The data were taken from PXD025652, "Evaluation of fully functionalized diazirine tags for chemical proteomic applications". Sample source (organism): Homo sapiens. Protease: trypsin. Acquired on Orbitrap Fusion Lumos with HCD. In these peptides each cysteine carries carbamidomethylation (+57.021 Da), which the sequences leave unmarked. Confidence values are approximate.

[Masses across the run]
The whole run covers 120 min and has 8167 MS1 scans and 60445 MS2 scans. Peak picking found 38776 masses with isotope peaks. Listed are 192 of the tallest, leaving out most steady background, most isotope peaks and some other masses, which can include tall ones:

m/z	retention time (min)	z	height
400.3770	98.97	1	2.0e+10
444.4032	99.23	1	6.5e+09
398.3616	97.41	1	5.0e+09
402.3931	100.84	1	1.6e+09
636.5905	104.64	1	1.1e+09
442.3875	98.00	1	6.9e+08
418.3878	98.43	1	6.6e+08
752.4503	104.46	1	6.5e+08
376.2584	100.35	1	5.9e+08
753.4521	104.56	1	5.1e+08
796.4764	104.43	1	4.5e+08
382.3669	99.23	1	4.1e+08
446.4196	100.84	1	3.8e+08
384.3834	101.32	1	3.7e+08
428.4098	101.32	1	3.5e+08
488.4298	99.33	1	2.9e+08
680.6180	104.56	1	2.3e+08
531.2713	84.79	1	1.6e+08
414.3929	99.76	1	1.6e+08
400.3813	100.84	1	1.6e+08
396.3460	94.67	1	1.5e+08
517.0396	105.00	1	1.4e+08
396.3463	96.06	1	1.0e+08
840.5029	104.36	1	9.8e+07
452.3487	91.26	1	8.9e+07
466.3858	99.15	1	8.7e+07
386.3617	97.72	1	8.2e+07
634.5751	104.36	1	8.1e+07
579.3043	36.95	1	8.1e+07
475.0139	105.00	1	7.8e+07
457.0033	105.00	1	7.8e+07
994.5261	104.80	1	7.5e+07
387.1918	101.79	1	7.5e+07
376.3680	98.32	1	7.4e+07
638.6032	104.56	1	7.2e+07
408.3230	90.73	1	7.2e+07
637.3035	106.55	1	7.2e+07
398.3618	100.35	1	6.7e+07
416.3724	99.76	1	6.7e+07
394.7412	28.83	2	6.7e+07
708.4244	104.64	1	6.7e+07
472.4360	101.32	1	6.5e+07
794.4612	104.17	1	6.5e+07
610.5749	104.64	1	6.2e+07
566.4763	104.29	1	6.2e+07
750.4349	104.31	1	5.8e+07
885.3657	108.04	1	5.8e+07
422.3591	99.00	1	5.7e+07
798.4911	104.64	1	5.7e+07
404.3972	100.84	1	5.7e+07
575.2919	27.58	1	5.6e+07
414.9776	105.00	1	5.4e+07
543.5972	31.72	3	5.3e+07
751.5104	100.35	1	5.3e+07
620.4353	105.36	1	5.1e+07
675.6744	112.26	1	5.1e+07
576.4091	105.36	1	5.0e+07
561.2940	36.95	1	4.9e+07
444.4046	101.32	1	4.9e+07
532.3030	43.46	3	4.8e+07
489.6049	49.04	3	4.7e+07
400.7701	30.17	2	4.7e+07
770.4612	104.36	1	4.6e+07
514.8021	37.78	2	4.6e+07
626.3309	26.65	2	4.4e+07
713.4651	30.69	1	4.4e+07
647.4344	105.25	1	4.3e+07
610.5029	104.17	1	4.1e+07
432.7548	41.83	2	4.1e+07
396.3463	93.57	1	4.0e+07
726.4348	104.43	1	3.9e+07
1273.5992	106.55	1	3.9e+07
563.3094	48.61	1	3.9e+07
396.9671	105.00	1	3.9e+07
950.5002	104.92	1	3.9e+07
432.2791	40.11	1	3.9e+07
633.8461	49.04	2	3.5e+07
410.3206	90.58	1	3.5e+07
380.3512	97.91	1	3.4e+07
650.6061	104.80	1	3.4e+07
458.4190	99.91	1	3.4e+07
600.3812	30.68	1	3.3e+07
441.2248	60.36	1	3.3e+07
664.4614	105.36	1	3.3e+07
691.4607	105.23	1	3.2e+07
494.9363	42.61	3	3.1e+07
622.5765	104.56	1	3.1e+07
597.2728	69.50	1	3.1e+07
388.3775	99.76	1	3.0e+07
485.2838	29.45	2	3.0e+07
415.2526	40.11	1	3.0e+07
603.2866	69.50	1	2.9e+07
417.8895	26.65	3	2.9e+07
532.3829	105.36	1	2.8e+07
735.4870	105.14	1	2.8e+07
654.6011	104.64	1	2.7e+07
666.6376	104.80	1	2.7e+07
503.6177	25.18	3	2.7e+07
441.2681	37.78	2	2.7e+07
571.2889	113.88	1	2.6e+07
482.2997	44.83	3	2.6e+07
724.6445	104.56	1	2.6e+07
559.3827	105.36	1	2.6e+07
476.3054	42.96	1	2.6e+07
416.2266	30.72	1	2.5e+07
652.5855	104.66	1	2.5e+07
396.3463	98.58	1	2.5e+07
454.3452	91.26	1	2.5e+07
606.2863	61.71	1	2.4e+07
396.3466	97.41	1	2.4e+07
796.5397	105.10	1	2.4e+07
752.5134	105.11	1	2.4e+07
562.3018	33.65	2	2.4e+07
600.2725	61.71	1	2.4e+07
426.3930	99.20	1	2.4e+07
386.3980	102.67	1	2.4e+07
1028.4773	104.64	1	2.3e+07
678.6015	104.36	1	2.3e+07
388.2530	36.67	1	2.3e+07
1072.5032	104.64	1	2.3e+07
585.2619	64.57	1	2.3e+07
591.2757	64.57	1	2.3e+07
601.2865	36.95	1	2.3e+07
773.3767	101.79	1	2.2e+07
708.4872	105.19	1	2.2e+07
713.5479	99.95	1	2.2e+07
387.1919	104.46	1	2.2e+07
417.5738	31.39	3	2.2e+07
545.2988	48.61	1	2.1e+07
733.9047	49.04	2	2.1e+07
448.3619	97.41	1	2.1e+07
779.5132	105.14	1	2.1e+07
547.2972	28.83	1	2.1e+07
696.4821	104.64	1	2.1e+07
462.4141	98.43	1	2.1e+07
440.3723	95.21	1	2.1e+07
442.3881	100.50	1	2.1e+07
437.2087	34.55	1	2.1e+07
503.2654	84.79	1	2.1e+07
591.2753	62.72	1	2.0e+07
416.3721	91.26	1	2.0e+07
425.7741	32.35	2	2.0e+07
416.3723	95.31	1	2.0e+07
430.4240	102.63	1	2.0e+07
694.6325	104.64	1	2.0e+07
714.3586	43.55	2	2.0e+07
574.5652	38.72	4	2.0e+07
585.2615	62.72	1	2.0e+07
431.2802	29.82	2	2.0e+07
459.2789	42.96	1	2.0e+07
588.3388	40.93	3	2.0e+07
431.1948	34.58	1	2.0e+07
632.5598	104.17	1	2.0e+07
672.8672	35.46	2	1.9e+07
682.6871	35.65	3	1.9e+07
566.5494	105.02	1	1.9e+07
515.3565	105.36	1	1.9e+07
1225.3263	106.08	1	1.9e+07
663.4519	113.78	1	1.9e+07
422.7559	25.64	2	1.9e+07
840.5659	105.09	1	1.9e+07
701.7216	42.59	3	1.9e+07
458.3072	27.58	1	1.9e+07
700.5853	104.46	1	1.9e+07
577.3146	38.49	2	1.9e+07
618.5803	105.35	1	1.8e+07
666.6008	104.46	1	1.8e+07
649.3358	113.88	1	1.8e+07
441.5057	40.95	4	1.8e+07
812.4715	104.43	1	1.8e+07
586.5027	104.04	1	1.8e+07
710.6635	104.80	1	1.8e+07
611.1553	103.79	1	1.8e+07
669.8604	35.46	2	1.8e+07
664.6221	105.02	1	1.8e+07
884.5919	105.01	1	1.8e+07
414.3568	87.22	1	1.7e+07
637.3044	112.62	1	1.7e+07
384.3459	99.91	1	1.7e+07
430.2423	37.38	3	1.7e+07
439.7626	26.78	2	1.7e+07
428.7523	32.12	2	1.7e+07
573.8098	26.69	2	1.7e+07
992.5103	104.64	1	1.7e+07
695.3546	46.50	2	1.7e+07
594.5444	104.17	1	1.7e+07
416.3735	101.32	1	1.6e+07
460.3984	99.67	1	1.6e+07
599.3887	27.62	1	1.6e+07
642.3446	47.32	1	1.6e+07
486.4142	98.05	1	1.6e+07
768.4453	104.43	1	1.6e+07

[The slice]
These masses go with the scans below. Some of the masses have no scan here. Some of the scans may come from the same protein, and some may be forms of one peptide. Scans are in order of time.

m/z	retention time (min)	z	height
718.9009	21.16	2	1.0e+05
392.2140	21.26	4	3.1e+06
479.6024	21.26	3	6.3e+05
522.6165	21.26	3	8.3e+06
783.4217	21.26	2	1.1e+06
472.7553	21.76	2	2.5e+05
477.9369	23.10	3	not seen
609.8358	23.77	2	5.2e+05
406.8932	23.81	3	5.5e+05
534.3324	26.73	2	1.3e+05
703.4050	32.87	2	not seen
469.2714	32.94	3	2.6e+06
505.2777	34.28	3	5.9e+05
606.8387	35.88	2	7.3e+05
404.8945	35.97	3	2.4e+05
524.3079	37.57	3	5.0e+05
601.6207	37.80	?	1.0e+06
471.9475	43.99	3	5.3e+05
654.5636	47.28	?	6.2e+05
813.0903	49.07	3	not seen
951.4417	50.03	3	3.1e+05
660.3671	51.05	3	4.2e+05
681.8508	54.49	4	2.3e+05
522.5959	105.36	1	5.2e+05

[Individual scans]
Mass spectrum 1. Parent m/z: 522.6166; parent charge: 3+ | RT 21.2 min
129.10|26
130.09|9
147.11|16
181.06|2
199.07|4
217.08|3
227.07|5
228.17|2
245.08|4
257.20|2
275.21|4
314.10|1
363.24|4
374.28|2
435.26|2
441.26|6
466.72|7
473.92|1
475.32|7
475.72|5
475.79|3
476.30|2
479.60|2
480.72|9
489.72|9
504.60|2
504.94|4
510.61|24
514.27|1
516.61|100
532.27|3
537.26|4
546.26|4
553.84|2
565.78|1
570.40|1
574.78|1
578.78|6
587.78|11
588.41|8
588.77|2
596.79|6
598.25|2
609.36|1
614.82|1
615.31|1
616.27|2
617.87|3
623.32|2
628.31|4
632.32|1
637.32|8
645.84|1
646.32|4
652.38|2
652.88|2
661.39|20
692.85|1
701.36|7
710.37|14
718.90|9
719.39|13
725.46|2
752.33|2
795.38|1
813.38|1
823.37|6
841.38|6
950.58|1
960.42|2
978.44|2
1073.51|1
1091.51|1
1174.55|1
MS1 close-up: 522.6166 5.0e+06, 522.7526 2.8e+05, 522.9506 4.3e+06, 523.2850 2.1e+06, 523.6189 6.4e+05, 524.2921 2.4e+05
Sequence: EDSQRPGAHLTVKK
Match confidence: 99%
Assigned peaks: 129.10 [y1-H2O], 130.09 [y1-NH3], 147.11 [y1], 217.08 [a2], 227.07 [b2-H2O], 228.17 [internal VK], 245.08 [b2], 257.20 [y2-H2O], 275.21 [y2], 314.10 [b3-H2O], 363.24 [y6²⁺], 374.28 [y3], 441.26 [y12³⁺], 475.32 [y4], 475.79 [y9²⁺], 479.60 [y13³⁺], 480.72 [b9-H2O²⁺], 489.72 [b9²⁺], 516.61 [prec-H2O³⁺], 537.26 [b10-H2O²⁺], 546.26 [b10²⁺], 553.84 [y10²⁺], 570.40 [y5-H2O], 587.78 [b11-H2O²⁺], 588.41 [y5], 596.79 [b11²⁺], 609.36 [y11-NH3²⁺], 616.27 [b5], 617.87 [y11²⁺], 637.32 [b12-H2O²⁺], 646.32 [b12²⁺], 652.38 [y12-H2O²⁺], 652.88 [y12-NH3²⁺], 661.39 [y12²⁺], 701.36 [b13-H2O²⁺], 710.37 [b13²⁺], 718.90 [y13²⁺], 725.46 [y6], 752.33 [b7-H2O], 813.38 [a8], 823.37 [b8-H2O], 841.38 [b8], 950.58 [y9], 960.42 [b9-H2O], 978.44 [b9], 1073.51 [b10-H2O], 1174.55 [b11-H2O]

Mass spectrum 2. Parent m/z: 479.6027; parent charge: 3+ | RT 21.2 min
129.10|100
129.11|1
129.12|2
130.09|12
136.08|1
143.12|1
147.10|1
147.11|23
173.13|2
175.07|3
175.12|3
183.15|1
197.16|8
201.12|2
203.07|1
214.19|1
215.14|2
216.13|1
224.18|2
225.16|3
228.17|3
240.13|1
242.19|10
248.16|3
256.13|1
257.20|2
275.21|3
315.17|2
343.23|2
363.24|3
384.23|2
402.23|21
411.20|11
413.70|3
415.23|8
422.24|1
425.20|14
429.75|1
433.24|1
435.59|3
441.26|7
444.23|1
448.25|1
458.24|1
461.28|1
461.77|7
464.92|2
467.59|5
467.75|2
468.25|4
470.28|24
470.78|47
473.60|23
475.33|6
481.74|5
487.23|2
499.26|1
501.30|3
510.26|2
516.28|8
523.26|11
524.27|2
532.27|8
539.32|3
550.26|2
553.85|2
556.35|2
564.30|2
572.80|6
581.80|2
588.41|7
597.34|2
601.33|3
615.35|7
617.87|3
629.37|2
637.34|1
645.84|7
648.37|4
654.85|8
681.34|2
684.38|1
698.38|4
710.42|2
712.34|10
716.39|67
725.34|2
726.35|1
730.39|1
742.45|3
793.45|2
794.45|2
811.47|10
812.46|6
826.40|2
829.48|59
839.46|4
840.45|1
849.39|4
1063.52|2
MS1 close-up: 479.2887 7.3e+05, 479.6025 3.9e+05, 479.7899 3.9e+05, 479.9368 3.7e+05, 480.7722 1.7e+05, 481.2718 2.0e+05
Compared with scan 1, this peptide measures about 129.04 Da lighter. The two peak together, so the shorter may have broken off the longer in the ion source. Shared peaks include scan 1's y1, y2, y4, y5, y6²⁺, y10²⁺, y11²⁺ and y12³⁺. Moved by the same mass, divided by the ion's charge: scan 1's b5 to 487.23 (b4 here), b8 to 712.34 (b7 here), b9 to 849.39 (b8 here), b9²⁺ to 425.20 (b8²⁺ here), b10²⁺ to 481.74 (b9²⁺ here).
Sequence: DSQRPGAHLTVKK
Match confidence: 99%
Assigned peaks: 129.10 [y1-H2O], 129.11 [immonium R], 130.09 [y1-NH3], 147.11 [y1], 175.07 [a2], 203.07 [b2], 257.20 [y2-H2O], 275.21 [y2], 363.24 [y6²⁺], 425.20 [b8²⁺], 441.26 [y12³⁺], 473.60 [prec-H2O³⁺], 475.33 [y4], 481.74 [b9²⁺], 487.23 [b4], 523.26 [b10-H2O²⁺], 532.27 [b10²⁺], 553.85 [y10²⁺], 572.80 [b11-H2O²⁺], 581.80 [b11²⁺], 588.41 [y5], 617.87 [y11²⁺], 637.34 [b12-NH3²⁺], 645.84 [b12²⁺], 712.34 [b7], 849.39 [b8], 1063.52 [b10]

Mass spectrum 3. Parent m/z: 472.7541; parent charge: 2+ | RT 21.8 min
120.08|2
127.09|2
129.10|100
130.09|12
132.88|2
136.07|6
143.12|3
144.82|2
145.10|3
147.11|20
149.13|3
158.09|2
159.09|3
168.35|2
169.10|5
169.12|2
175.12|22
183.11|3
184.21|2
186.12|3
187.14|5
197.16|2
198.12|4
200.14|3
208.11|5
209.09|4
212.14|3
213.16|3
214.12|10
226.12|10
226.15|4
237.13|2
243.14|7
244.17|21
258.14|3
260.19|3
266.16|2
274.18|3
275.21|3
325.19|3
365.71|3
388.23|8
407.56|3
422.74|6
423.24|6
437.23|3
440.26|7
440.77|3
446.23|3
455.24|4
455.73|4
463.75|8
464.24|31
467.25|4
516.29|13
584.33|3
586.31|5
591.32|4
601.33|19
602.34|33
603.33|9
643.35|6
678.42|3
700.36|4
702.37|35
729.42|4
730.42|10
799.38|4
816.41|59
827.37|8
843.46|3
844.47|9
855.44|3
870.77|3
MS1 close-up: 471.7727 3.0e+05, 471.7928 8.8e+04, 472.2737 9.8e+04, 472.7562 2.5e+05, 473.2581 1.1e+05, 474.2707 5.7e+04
Sequence: KNWQNVR
Match confidence: 98%
Assigned peaks: 158.09 [y1-NH3], 159.09 [immonium W], 175.12 [y1], 226.12 [b2-NH3], 243.14 [b2], 274.18 [y2], 388.23 [y3], 463.75 [prec-H2O²⁺], 464.24 [prec-NH3²⁺], 516.29 [y4], 702.37 [y5], 799.38 [y6-NH3], 816.41 [y6]

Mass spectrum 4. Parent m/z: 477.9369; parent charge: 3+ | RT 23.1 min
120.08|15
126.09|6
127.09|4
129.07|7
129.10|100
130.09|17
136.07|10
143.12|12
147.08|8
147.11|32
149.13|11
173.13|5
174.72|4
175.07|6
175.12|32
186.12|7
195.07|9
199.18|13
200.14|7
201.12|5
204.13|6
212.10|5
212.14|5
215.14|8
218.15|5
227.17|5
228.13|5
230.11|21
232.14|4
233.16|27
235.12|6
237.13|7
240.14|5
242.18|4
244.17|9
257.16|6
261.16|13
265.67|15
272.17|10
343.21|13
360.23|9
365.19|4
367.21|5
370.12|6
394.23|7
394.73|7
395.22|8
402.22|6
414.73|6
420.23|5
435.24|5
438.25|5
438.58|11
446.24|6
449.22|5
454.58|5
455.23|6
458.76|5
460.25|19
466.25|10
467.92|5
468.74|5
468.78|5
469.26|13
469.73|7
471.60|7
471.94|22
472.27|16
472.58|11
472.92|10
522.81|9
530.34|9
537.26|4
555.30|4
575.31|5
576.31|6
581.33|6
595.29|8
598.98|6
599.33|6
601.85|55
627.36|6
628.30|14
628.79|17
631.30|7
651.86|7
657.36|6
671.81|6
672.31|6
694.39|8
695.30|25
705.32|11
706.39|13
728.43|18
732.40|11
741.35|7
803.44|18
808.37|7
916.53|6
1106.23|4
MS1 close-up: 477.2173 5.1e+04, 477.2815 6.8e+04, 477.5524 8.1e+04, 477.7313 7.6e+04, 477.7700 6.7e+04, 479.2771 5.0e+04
Sequence: TQGTKIASDGLKGR
Match confidence: 99%
Assigned peaks: 175.12 [y1], 212.10 [b2-H2O], 230.11 [b2], 232.14 [y2], 257.16 [y5-NH3²⁺], 265.67 [y5²⁺], 343.21 [y3-NH3], 360.23 [y3], 402.22 [y8²⁺], 458.76 [y9²⁺], 522.81 [y10²⁺], 530.34 [y5], 601.85 [y12²⁺], 627.36 [y6-H2O], 657.36 [y13-NH3²⁺], 732.40 [y7], 803.44 [y8]

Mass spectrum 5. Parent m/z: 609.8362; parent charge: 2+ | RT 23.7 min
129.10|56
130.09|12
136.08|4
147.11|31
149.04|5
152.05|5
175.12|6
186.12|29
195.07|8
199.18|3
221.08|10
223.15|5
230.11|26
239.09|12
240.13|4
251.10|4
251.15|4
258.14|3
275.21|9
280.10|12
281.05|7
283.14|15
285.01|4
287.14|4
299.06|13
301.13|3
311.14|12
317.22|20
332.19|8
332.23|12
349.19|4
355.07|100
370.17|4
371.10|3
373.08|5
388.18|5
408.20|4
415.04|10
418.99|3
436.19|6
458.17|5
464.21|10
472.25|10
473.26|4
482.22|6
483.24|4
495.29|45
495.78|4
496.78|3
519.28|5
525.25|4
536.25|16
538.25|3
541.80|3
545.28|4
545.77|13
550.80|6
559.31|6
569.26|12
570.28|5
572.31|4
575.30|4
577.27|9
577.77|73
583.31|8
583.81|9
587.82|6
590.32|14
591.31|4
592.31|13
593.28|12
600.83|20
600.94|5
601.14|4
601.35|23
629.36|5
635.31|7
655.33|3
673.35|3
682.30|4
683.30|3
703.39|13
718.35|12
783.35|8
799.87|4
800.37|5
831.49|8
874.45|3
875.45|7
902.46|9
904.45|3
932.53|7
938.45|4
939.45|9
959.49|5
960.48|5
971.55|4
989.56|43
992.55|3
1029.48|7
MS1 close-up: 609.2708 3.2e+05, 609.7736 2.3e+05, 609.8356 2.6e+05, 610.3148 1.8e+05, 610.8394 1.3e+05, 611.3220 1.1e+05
Relative to scan 4, the neutral mass is about 213.13 Da lighter. The peaks in common include that scan's b2. Moved by the same mass, divided by the ion's charge: that scan's y5 to 317.22 (y3 here), y7 to 519.28 (y5 here), y8 to 590.32 (y6 here), y12²⁺ to 495.29 (y10²⁺ here).
Sequence: TQGTKIASDGLK
Match confidence: 99%
Assigned peaks: 129.10 [y1-H2O], 130.09 [y1-NH3], 147.11 [y1], 230.11 [b2], 287.14 [b3], 317.22 [y3], 370.17 [b4-H2O], 388.18 [b4], 495.29 [y10²⁺], 519.28 [y5], 550.80 [y11-NH3²⁺], 559.31 [y11²⁺], 590.32 [y6], 600.83 [prec-H2O²⁺], 629.36 [b6], 703.39 [y7], 831.49 [y8], 902.46 [b9], 932.53 [y9], 971.55 [y10-H2O], 989.56 [y10]

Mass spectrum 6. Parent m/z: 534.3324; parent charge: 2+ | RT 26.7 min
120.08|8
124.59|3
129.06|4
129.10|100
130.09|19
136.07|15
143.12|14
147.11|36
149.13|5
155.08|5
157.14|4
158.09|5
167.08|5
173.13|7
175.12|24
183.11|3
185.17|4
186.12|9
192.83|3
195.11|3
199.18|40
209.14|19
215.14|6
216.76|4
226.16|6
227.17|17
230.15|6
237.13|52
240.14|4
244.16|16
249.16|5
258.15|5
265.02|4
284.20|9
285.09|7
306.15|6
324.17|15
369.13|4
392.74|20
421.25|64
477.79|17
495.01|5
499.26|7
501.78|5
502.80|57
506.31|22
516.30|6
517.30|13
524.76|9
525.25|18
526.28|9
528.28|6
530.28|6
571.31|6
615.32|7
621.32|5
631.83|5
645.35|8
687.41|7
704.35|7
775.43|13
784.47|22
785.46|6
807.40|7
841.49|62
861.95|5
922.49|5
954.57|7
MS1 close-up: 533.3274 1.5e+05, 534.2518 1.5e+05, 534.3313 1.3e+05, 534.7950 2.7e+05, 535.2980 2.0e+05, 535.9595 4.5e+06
Sequence: ILGPGLNKAGK
Match confidence: 99%
Assigned peaks: 129.10 [y1-H2O], 130.09 [y1-NH3], 147.11 [y1], 186.12 [y2-H2O], 199.18 [a2], 227.17 [b2], 258.15 [y3-NH3], 284.20 [b3], 392.74 [y8²⁺], 421.25 [y9²⁺], 477.79 [y10²⁺], 687.41 [y7], 784.47 [y8], 841.49 [y9], 954.57 [y10]

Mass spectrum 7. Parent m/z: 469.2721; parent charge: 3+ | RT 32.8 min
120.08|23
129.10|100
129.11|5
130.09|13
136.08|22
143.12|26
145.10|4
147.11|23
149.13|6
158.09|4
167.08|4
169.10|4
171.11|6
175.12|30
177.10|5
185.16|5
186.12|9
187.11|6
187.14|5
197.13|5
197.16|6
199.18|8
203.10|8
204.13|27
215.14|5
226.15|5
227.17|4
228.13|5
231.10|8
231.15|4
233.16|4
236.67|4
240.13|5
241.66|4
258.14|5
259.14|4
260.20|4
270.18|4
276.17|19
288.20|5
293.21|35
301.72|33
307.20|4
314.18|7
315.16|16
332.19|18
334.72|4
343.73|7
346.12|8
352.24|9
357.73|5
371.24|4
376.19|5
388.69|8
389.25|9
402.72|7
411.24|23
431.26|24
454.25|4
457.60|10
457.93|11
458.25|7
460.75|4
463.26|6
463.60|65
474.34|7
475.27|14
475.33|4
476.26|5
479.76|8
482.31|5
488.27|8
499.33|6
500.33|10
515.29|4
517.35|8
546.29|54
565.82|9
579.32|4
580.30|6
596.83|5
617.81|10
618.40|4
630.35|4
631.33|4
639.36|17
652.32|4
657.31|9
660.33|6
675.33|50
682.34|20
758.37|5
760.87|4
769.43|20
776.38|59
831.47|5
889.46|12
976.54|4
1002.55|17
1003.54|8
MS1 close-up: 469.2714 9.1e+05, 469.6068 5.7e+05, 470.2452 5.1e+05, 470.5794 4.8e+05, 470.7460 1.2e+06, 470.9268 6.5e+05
Sequence: KFKLITEDVQGK
Match confidence: 99%
Assigned peaks: 120.08 [immonium F], 129.10 [y1-H2O], 130.09 [y1-NH3], 147.11 [y1], 186.12 [y2-H2O], 187.11 [y2-NH3], 187.14 [internal IT-CO], 197.13 [internal IT-H2O], 199.18 [internal LI-CO], 203.10 [internal TE-CO], 204.13 [y2], 215.14 [internal IT], 227.17 [internal LI], 228.13 [internal VQ], 231.10 [internal TE], 259.14 [b2-NH3], 276.17 [b2], 307.20 [b5-NH3²⁺], 314.18 [y3-H2O], 315.16 [y3-NH3], 332.19 [y3], 357.73 [b6-NH3²⁺], 388.69 [y7²⁺], 431.26 [y4], 463.60 [prec-NH3³⁺], 479.76 [b8-NH3²⁺], 488.27 [b8²⁺], 499.33 [b4-H2O], 500.33 [b4-NH3], 517.35 [b4], 546.29 [y5], 565.82 [y10²⁺], 630.35 [b11²⁺], 639.36 [y11²⁺], 657.31 [y6-H2O], 675.33 [y6], 758.37 [y7-H2O], 776.38 [y7], 889.46 [y8], 1002.55 [y9]

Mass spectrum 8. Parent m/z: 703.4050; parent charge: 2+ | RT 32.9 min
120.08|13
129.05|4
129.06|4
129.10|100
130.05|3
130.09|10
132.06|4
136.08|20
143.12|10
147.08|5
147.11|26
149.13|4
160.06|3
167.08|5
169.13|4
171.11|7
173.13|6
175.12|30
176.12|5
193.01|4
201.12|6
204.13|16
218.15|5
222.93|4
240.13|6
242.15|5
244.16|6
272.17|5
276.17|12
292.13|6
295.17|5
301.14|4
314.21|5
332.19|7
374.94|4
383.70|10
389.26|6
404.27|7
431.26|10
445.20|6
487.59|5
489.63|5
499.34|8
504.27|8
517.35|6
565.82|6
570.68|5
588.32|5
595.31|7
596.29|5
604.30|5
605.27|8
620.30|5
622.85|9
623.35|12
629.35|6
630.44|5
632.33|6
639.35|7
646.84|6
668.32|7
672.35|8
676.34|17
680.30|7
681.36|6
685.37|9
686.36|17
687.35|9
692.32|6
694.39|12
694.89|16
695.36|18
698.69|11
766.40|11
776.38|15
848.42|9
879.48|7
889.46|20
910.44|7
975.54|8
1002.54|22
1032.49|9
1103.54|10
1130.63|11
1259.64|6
The same neutral mass as scan 7, in a different charge state and at about the same time. The peaks in common include scan 7's y2, y3, y4, y7, y8, y9, y10²⁺ and y11²⁺.
Sequence: KFKLITEDVQGK
Match confidence: 99%
Assigned peaks: 120.08 [immonium F], 129.10 [y1-H2O], 130.09 [y1-NH3], 147.11 [y1], 204.13 [y2], 276.17 [b2], 332.19 [y3], 404.27 [b3], 431.26 [y4], 499.34 [b4-H2O], 517.35 [b4], 565.82 [y10²⁺], 630.44 [b5], 639.35 [y11²⁺], 694.39 [prec-H2O²⁺], 694.89 [prec-NH3²⁺], 776.38 [y7], 889.46 [y8], 975.54 [b8], 1002.54 [y9], 1130.63 [y10]

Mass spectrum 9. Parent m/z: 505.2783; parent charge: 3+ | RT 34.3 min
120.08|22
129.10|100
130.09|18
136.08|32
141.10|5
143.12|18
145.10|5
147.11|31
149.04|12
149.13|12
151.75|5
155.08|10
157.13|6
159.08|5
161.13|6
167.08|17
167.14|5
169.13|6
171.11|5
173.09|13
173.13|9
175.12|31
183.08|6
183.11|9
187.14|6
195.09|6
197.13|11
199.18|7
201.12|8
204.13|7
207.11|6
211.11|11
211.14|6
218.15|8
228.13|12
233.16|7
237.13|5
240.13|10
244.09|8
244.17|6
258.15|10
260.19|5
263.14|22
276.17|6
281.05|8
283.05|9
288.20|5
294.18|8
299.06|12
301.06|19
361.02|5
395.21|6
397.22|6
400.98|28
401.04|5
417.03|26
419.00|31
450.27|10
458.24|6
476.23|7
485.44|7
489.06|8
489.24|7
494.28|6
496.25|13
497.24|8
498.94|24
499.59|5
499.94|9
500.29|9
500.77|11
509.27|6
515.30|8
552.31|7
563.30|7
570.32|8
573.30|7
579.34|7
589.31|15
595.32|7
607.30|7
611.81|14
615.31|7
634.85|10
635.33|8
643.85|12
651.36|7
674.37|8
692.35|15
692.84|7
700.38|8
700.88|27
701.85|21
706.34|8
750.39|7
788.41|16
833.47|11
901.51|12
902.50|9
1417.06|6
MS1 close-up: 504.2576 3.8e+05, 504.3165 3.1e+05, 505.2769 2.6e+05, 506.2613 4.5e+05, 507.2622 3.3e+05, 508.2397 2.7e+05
Sequence: LNEQKLAQLEEAK
Match confidence: 99%
Assigned peaks: 129.10 [y1-H2O], 130.09 [y1-NH3], 147.11 [y1], 201.12 [y2-NH3], 211.11 [b2-NH3], 218.15 [y2], 228.13 [b2], 476.23 [y4], 499.59 [prec-NH3³⁺], 515.30 [y9²⁺], 570.32 [y10-H2O²⁺], 579.34 [y10²⁺], 589.31 [y5], 595.32 [b5-H2O], 634.85 [y11-H2O²⁺], 635.33 [y11-NH3²⁺], 643.85 [y11²⁺], 692.35 [y12-NH3²⁺], 700.88 [y12²⁺], 788.41 [y7], 901.51 [y8]

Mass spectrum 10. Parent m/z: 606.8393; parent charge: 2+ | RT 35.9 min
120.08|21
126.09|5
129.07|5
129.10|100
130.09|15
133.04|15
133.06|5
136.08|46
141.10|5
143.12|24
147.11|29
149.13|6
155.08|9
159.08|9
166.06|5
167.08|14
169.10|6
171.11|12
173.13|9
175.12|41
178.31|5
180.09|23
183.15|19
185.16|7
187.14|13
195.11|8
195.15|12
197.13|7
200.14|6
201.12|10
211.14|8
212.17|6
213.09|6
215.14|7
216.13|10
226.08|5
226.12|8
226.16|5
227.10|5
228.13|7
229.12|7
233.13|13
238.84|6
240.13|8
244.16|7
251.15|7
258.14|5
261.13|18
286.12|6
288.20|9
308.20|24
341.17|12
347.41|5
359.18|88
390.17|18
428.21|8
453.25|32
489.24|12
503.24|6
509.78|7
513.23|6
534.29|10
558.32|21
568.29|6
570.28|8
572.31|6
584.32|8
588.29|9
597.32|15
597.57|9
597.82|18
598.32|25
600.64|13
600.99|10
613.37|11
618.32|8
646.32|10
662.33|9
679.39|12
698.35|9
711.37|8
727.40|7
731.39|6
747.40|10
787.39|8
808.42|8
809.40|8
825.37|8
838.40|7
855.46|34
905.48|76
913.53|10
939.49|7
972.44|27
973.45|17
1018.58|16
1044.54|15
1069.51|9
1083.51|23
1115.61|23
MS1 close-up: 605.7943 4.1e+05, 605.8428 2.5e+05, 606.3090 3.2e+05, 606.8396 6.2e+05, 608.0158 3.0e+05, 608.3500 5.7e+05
Sequence: PPLPEYGGKVR
Match confidence: 99%
Assigned peaks: 136.08 [immonium Y], 175.12 [y1], 195.11 [b2], 308.20 [b3], 453.25 [y8²⁺], 509.78 [y9²⁺], 534.29 [b5], 558.32 [y10²⁺], 598.32 [prec-NH3²⁺], 679.39 [y6], 808.42 [y7], 905.48 [y8], 939.49 [b9], 1018.58 [y9], 1115.61 [y10]

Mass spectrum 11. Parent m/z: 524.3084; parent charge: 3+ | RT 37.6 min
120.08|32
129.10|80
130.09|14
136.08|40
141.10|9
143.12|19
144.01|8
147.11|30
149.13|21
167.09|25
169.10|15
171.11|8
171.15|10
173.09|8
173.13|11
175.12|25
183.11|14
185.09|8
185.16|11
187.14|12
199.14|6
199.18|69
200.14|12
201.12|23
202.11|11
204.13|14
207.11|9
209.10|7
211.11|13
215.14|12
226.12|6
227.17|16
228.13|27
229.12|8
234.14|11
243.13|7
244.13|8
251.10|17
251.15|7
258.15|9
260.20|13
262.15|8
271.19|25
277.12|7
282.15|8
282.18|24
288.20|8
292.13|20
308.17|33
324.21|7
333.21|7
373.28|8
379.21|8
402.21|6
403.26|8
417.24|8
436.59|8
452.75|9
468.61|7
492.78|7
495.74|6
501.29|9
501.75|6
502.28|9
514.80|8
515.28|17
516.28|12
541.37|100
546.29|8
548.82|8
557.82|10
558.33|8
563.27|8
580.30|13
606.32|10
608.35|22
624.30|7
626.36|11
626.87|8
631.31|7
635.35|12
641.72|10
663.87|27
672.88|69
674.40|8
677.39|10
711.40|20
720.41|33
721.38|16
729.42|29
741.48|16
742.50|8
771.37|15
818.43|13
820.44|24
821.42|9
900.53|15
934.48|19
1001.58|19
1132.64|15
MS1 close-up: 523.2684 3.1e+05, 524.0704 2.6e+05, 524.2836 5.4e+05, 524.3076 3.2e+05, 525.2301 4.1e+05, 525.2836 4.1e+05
Sequence: IIETLTQQLQAKGK
Match confidence: 99%
Assigned peaks: 129.10 [y1-H2O], 130.09 [y1-NH3], 147.11 [y1], 199.18 [a2], 204.13 [y2], 227.17 [b2], 403.26 [y4], 492.78 [y9-NH3²⁺], 501.29 [y9²⁺], 548.82 [y10-H2O²⁺], 557.82 [y10²⁺], 608.35 [y11²⁺], 663.87 [y12-H2O²⁺], 672.88 [y12²⁺], 720.41 [y13-H2O²⁺], 729.42 [y13²⁺], 900.53 [y8], 1001.58 [y9]

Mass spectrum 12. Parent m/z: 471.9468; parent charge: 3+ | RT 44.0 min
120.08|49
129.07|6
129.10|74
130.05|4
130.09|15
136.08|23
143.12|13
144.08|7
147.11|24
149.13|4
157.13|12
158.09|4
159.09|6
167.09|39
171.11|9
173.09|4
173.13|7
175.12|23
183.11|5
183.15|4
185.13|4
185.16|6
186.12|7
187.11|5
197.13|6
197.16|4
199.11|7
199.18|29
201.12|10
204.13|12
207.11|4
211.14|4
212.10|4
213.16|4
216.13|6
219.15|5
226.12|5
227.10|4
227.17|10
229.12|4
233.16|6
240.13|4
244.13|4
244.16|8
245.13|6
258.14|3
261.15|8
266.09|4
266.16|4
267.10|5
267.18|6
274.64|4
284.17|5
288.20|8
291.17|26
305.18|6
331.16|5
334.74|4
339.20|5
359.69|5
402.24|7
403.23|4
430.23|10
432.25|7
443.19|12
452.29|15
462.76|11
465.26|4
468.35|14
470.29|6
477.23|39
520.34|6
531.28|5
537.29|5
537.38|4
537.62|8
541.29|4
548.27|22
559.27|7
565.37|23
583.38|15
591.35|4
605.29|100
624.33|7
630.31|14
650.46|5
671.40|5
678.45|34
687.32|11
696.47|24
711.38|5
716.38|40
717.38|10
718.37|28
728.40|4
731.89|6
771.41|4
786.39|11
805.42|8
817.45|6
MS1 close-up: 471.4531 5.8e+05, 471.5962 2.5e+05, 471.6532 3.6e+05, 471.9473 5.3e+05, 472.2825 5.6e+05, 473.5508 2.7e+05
Sequence: EVKLLLLGAGESGK
Match confidence: 99%
Assigned peaks: 129.10 [y1-H2O], 130.09 [y1-NH3], 147.11 [y1], 186.12 [y2-H2O], 187.11 [y2-NH3], 201.12 [a2], 204.13 [y2], 229.12 [b2], 274.64 [y6²⁺], 291.17 [y3], 339.20 [b3-H2O], 359.69 [y8²⁺], 452.29 [b4-H2O], 468.35 [internal KLLL], 470.29 [b4], 477.23 [y5], 548.27 [y6], 565.37 [b5-H2O], 583.38 [b5], 605.29 [y7], 678.45 [b6-H2O], 696.47 [b6], 718.37 [y8]

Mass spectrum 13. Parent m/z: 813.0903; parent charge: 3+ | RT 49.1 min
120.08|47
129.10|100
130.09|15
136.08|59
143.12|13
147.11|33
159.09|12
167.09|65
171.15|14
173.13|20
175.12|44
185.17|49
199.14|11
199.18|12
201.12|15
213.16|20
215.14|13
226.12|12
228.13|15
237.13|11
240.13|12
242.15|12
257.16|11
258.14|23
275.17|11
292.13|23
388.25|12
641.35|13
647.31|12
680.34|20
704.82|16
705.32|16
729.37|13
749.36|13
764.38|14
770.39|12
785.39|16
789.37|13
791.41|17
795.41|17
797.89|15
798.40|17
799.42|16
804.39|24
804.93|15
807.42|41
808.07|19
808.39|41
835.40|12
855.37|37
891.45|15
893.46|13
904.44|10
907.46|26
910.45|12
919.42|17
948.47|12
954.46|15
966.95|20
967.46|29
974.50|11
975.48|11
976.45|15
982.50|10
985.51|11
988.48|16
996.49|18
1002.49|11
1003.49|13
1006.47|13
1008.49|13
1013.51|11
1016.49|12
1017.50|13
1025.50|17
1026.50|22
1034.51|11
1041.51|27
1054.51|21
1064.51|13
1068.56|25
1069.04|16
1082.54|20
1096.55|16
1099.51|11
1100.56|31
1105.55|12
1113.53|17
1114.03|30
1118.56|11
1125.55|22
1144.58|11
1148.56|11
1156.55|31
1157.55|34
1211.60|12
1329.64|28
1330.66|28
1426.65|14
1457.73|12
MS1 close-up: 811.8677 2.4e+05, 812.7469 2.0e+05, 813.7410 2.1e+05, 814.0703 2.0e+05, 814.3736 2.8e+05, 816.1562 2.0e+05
Sequence: RGFAFVTFDDHDSVDKIVIQK
Match confidence: 90%
Assigned peaks: 120.08 [immonium F], 129.10 [y1-H2O], 130.09 [y1-NH3], 147.11 [y1], 257.16 [y2-H2O], 258.14 [y2-NH3], 275.17 [y2], 388.25 [y3], 641.35 [y11²⁺], 647.31 [b11²⁺], 704.82 [b12²⁺], 705.32 [b12²⁺ 13C], 789.37 [b14-NH3²⁺], 807.42 [prec-NH3³⁺], 855.37 [b15²⁺], 919.42 [b16²⁺], 966.95 [b17-H2O²⁺], 967.46 [b17-NH3²⁺], 1016.49 [b18-H2O²⁺], 1025.50 [b18²⁺], 1041.51 [b9], 1156.55 [b10], 1157.55 [b10 13C]

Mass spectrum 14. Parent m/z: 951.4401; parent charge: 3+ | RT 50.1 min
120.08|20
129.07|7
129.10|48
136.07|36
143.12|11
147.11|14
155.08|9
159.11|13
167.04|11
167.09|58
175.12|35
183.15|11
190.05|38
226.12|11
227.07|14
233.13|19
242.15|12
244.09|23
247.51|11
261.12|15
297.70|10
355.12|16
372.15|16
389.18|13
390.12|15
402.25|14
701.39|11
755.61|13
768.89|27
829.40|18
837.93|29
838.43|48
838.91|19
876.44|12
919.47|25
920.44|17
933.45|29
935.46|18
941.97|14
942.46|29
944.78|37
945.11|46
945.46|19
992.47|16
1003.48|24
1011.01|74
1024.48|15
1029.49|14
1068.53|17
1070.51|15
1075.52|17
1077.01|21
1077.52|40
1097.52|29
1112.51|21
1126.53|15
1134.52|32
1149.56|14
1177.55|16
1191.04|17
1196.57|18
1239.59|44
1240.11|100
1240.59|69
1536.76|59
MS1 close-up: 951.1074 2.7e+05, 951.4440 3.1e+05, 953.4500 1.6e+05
Sequence: QQDSLDVVDSSVSSLCLSNTASSHGTR as its M+2 isotope
Match confidence: 25%
Other candidates: other (75%)
Assigned peaks: 175.12 [y1], 355.12 [b3-NH3], 372.15 [b3], 838.91 [y16²⁺], 944.78 [prec-H2O³⁺], 945.11 [prec-NH3³⁺], 1024.48 [y20-NH3²⁺], 1196.57 [y23²⁺], 1240.11 [y24²⁺]

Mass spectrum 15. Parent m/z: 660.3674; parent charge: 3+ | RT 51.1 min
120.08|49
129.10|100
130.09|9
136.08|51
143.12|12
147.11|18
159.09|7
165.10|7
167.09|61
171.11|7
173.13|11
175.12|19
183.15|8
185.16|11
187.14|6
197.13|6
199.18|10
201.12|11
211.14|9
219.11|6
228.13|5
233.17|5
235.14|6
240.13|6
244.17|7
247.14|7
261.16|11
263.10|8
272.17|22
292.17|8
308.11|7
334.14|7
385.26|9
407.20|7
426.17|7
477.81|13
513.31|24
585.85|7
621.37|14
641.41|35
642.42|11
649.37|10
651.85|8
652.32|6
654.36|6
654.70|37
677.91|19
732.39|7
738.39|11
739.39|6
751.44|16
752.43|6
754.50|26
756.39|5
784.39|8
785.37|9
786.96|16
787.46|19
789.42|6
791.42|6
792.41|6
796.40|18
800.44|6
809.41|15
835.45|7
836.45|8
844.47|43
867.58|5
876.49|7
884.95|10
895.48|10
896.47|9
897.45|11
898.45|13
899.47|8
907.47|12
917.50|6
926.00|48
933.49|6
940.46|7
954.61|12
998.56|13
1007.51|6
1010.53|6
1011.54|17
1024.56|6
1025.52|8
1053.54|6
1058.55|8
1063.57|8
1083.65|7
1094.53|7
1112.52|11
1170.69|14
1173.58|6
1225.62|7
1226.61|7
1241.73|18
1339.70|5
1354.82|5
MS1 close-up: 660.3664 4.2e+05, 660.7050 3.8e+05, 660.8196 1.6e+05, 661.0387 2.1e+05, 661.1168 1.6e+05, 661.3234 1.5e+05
Sequence: KYDAFLASESLIKQIPR
Match confidence: 99%
Assigned peaks: 120.08 [immonium F], 136.08 [immonium Y], 173.13 [internal SL-CO], 175.12 [y1], 183.15 [internal IP-CO], 201.12 [internal SL], 211.14 [internal IP], 219.11 [internal AF], 272.17 [y2], 292.17 [b2], 334.14 [internal DAF], 385.26 [y3], 407.20 [b3], 477.81 [y8²⁺], 513.31 [y4], 585.85 [y10²⁺], 621.37 [y11²⁺], 641.41 [y5], 654.36 [prec-H2O³⁺], 654.70 [prec-NH3³⁺], 677.91 [y12²⁺], 738.39 [b6], 751.44 [y13²⁺], 754.50 [y6], 786.96 [y14²⁺], 787.46 [y14²⁺ 13C], 789.42 [b14-NH3²⁺], 791.42 [b7-H2O], 809.41 [b7], 835.45 [y15-H2O²⁺], 844.47 [y15²⁺], 867.58 [y7], 896.47 [b8], 917.50 [y16-NH3²⁺], 926.00 [y16²⁺], 954.61 [y8], 1083.65 [y9], 1094.53 [b10-H2O], 1112.52 [b10], 1170.69 [y10], 1225.62 [b11], 1241.73 [y11], 1354.82 [y12]

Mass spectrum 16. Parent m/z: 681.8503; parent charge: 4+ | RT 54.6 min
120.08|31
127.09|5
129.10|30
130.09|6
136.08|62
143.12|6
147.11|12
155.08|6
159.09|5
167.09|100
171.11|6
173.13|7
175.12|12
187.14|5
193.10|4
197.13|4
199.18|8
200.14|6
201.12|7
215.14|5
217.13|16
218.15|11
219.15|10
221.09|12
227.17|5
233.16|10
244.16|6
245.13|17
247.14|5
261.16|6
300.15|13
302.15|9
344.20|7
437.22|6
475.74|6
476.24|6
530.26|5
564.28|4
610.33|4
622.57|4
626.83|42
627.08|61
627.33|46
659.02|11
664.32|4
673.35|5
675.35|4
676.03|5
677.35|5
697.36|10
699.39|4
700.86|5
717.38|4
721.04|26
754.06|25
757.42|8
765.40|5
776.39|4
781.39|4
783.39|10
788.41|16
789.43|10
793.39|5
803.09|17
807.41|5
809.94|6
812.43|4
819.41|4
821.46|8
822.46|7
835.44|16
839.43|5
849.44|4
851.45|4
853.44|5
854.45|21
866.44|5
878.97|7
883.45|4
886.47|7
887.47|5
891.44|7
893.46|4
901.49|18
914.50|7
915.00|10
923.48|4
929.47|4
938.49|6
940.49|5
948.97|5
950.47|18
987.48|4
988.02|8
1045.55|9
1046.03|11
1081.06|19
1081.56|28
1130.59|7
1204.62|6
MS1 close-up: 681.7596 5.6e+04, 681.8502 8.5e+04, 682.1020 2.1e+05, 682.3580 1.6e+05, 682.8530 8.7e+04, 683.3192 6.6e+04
Against scan 9, the neutral mass is about 1210.56 Da heavier. The peaks in common include scan 9's y1, y2, y4, y7, y8 and y12²⁺.
Sequence: YGPFVADFADKLNEQKLAQLEEAK
Match confidence: 99%
Assigned peaks: 120.08 [immonium F], 129.10 [y1-H2O], 130.09 [y1-NH3], 136.08 [immonium Y], 147.11 [y1], 193.10 [a2], 200.14 [y2-H2O], 201.12 [y2-NH3], 218.15 [y2], 221.09 [b2], 302.15 [internal GPF], 344.20 [internal PFV], 476.24 [y4], 530.26 [internal PFVAD], 564.28 [b5], 626.83 [y22⁴⁺], 627.08 [y22⁴⁺ 13C], 627.33 [y22⁴⁺ 13C2], 659.02 [y17³⁺], 677.35 [prec-H2O⁴⁺], 697.36 [y18³⁺], 700.86 [y12²⁺], 717.38 [y6], 721.04 [y19³⁺], 754.06 [y20³⁺], 757.42 [y13²⁺], 788.41 [y7], 793.39 [b21³⁺], 803.09 [y21³⁺], 821.46 [y14²⁺], 835.44 [y22³⁺], 854.45 [y23³⁺], 878.97 [y15²⁺], 901.49 [y8], 914.50 [y16²⁺], 915.00 [y16²⁺ 13C], 988.02 [y17²⁺], 1045.55 [y18²⁺], 1081.06 [y19²⁺], 1081.56 [y19²⁺ 13C], 1130.59 [y20²⁺]

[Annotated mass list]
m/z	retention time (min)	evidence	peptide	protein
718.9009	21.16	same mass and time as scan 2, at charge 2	DSQRPGAHLTVKK	HNRNPA1 (or a close relative)
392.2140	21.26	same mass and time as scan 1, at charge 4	EDSQRPGAHLTVKK	HNRNPA1 (or a close relative)
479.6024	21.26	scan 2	DSQRPGAHLTVKK	HNRNPA1 (or a close relative)
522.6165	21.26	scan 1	EDSQRPGAHLTVKK	HNRNPA1 (or a close relative)
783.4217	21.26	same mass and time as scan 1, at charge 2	EDSQRPGAHLTVKK	HNRNPA1 (or a close relative)
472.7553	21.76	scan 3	KNWQNVR	RPL10A
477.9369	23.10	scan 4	TQGTKIASDGLKGR	RPS3A
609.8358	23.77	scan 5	TQGTKIASDGLK	RPS3A
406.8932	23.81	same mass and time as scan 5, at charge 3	TQGTKIASDGLK	RPS3A
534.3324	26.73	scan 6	ILGPGLNKAGK	RPL10A
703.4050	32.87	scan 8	KFKLITEDVQGK	RPS3A
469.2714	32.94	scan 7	KFKLITEDVQGK	RPS3A
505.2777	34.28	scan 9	LNEQKLAQLEEAK	ATP5PB
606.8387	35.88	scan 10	PPLPEYGGKVR	ATP5PB
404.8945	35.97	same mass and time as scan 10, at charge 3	PPLPEYGGKVR	ATP5PB
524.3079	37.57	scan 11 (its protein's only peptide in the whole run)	IIETLTQQLQAKGK	PFDN2 (rests on one peptide)
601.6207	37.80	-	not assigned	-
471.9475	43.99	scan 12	EVKLLLLGAGESGK	GNAI3 (or a close relative)
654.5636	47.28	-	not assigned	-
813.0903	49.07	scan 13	RGFAFVTFDDHDSVDKIVIQK	HNRNPA1 (or a close relative)
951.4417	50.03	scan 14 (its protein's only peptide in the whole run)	QQDSLDVVDSSVSSLCLSNTASSHGTR as its M+2 isotope (only a guess)	MYO9A, if the peptide is right (rests on one peptide)
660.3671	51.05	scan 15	KYDAFLASESLIKQIPR	RPL10A
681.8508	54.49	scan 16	YGPFVADFADKLNEQKLAQLEEAK	ATP5PB
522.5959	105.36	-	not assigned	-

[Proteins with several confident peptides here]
- Scans 1, 2 and 13: 3 peptides of Heterogeneous nuclear ribonucleoprotein A1 (HNRNPA1, P09651). These scans cover residues 93-106 and 146-166 of its 372 residues. Each could also come from a close relative.
- Scans 3, 6 and 15: 3 peptides of Large ribosomal subunit protein uL1 (RPL10A, P62906). These scans cover residues 106-133 and 196-202 of its 217 residues.
- Scans 4, 5, 7 and 8: 3 peptides of Small ribosomal subunit protein eS1 (RPS3A, P61247). These scans cover residues 52-65 and 83-94 of its 264 residues.
- Scans 9, 10 and 16: 3 peptides of ATP synthase peripheral stalk subunit b, mitochondrial (ATP5PB, P24539). These scans cover residues 45-55 and 116-139 of its 256 residues.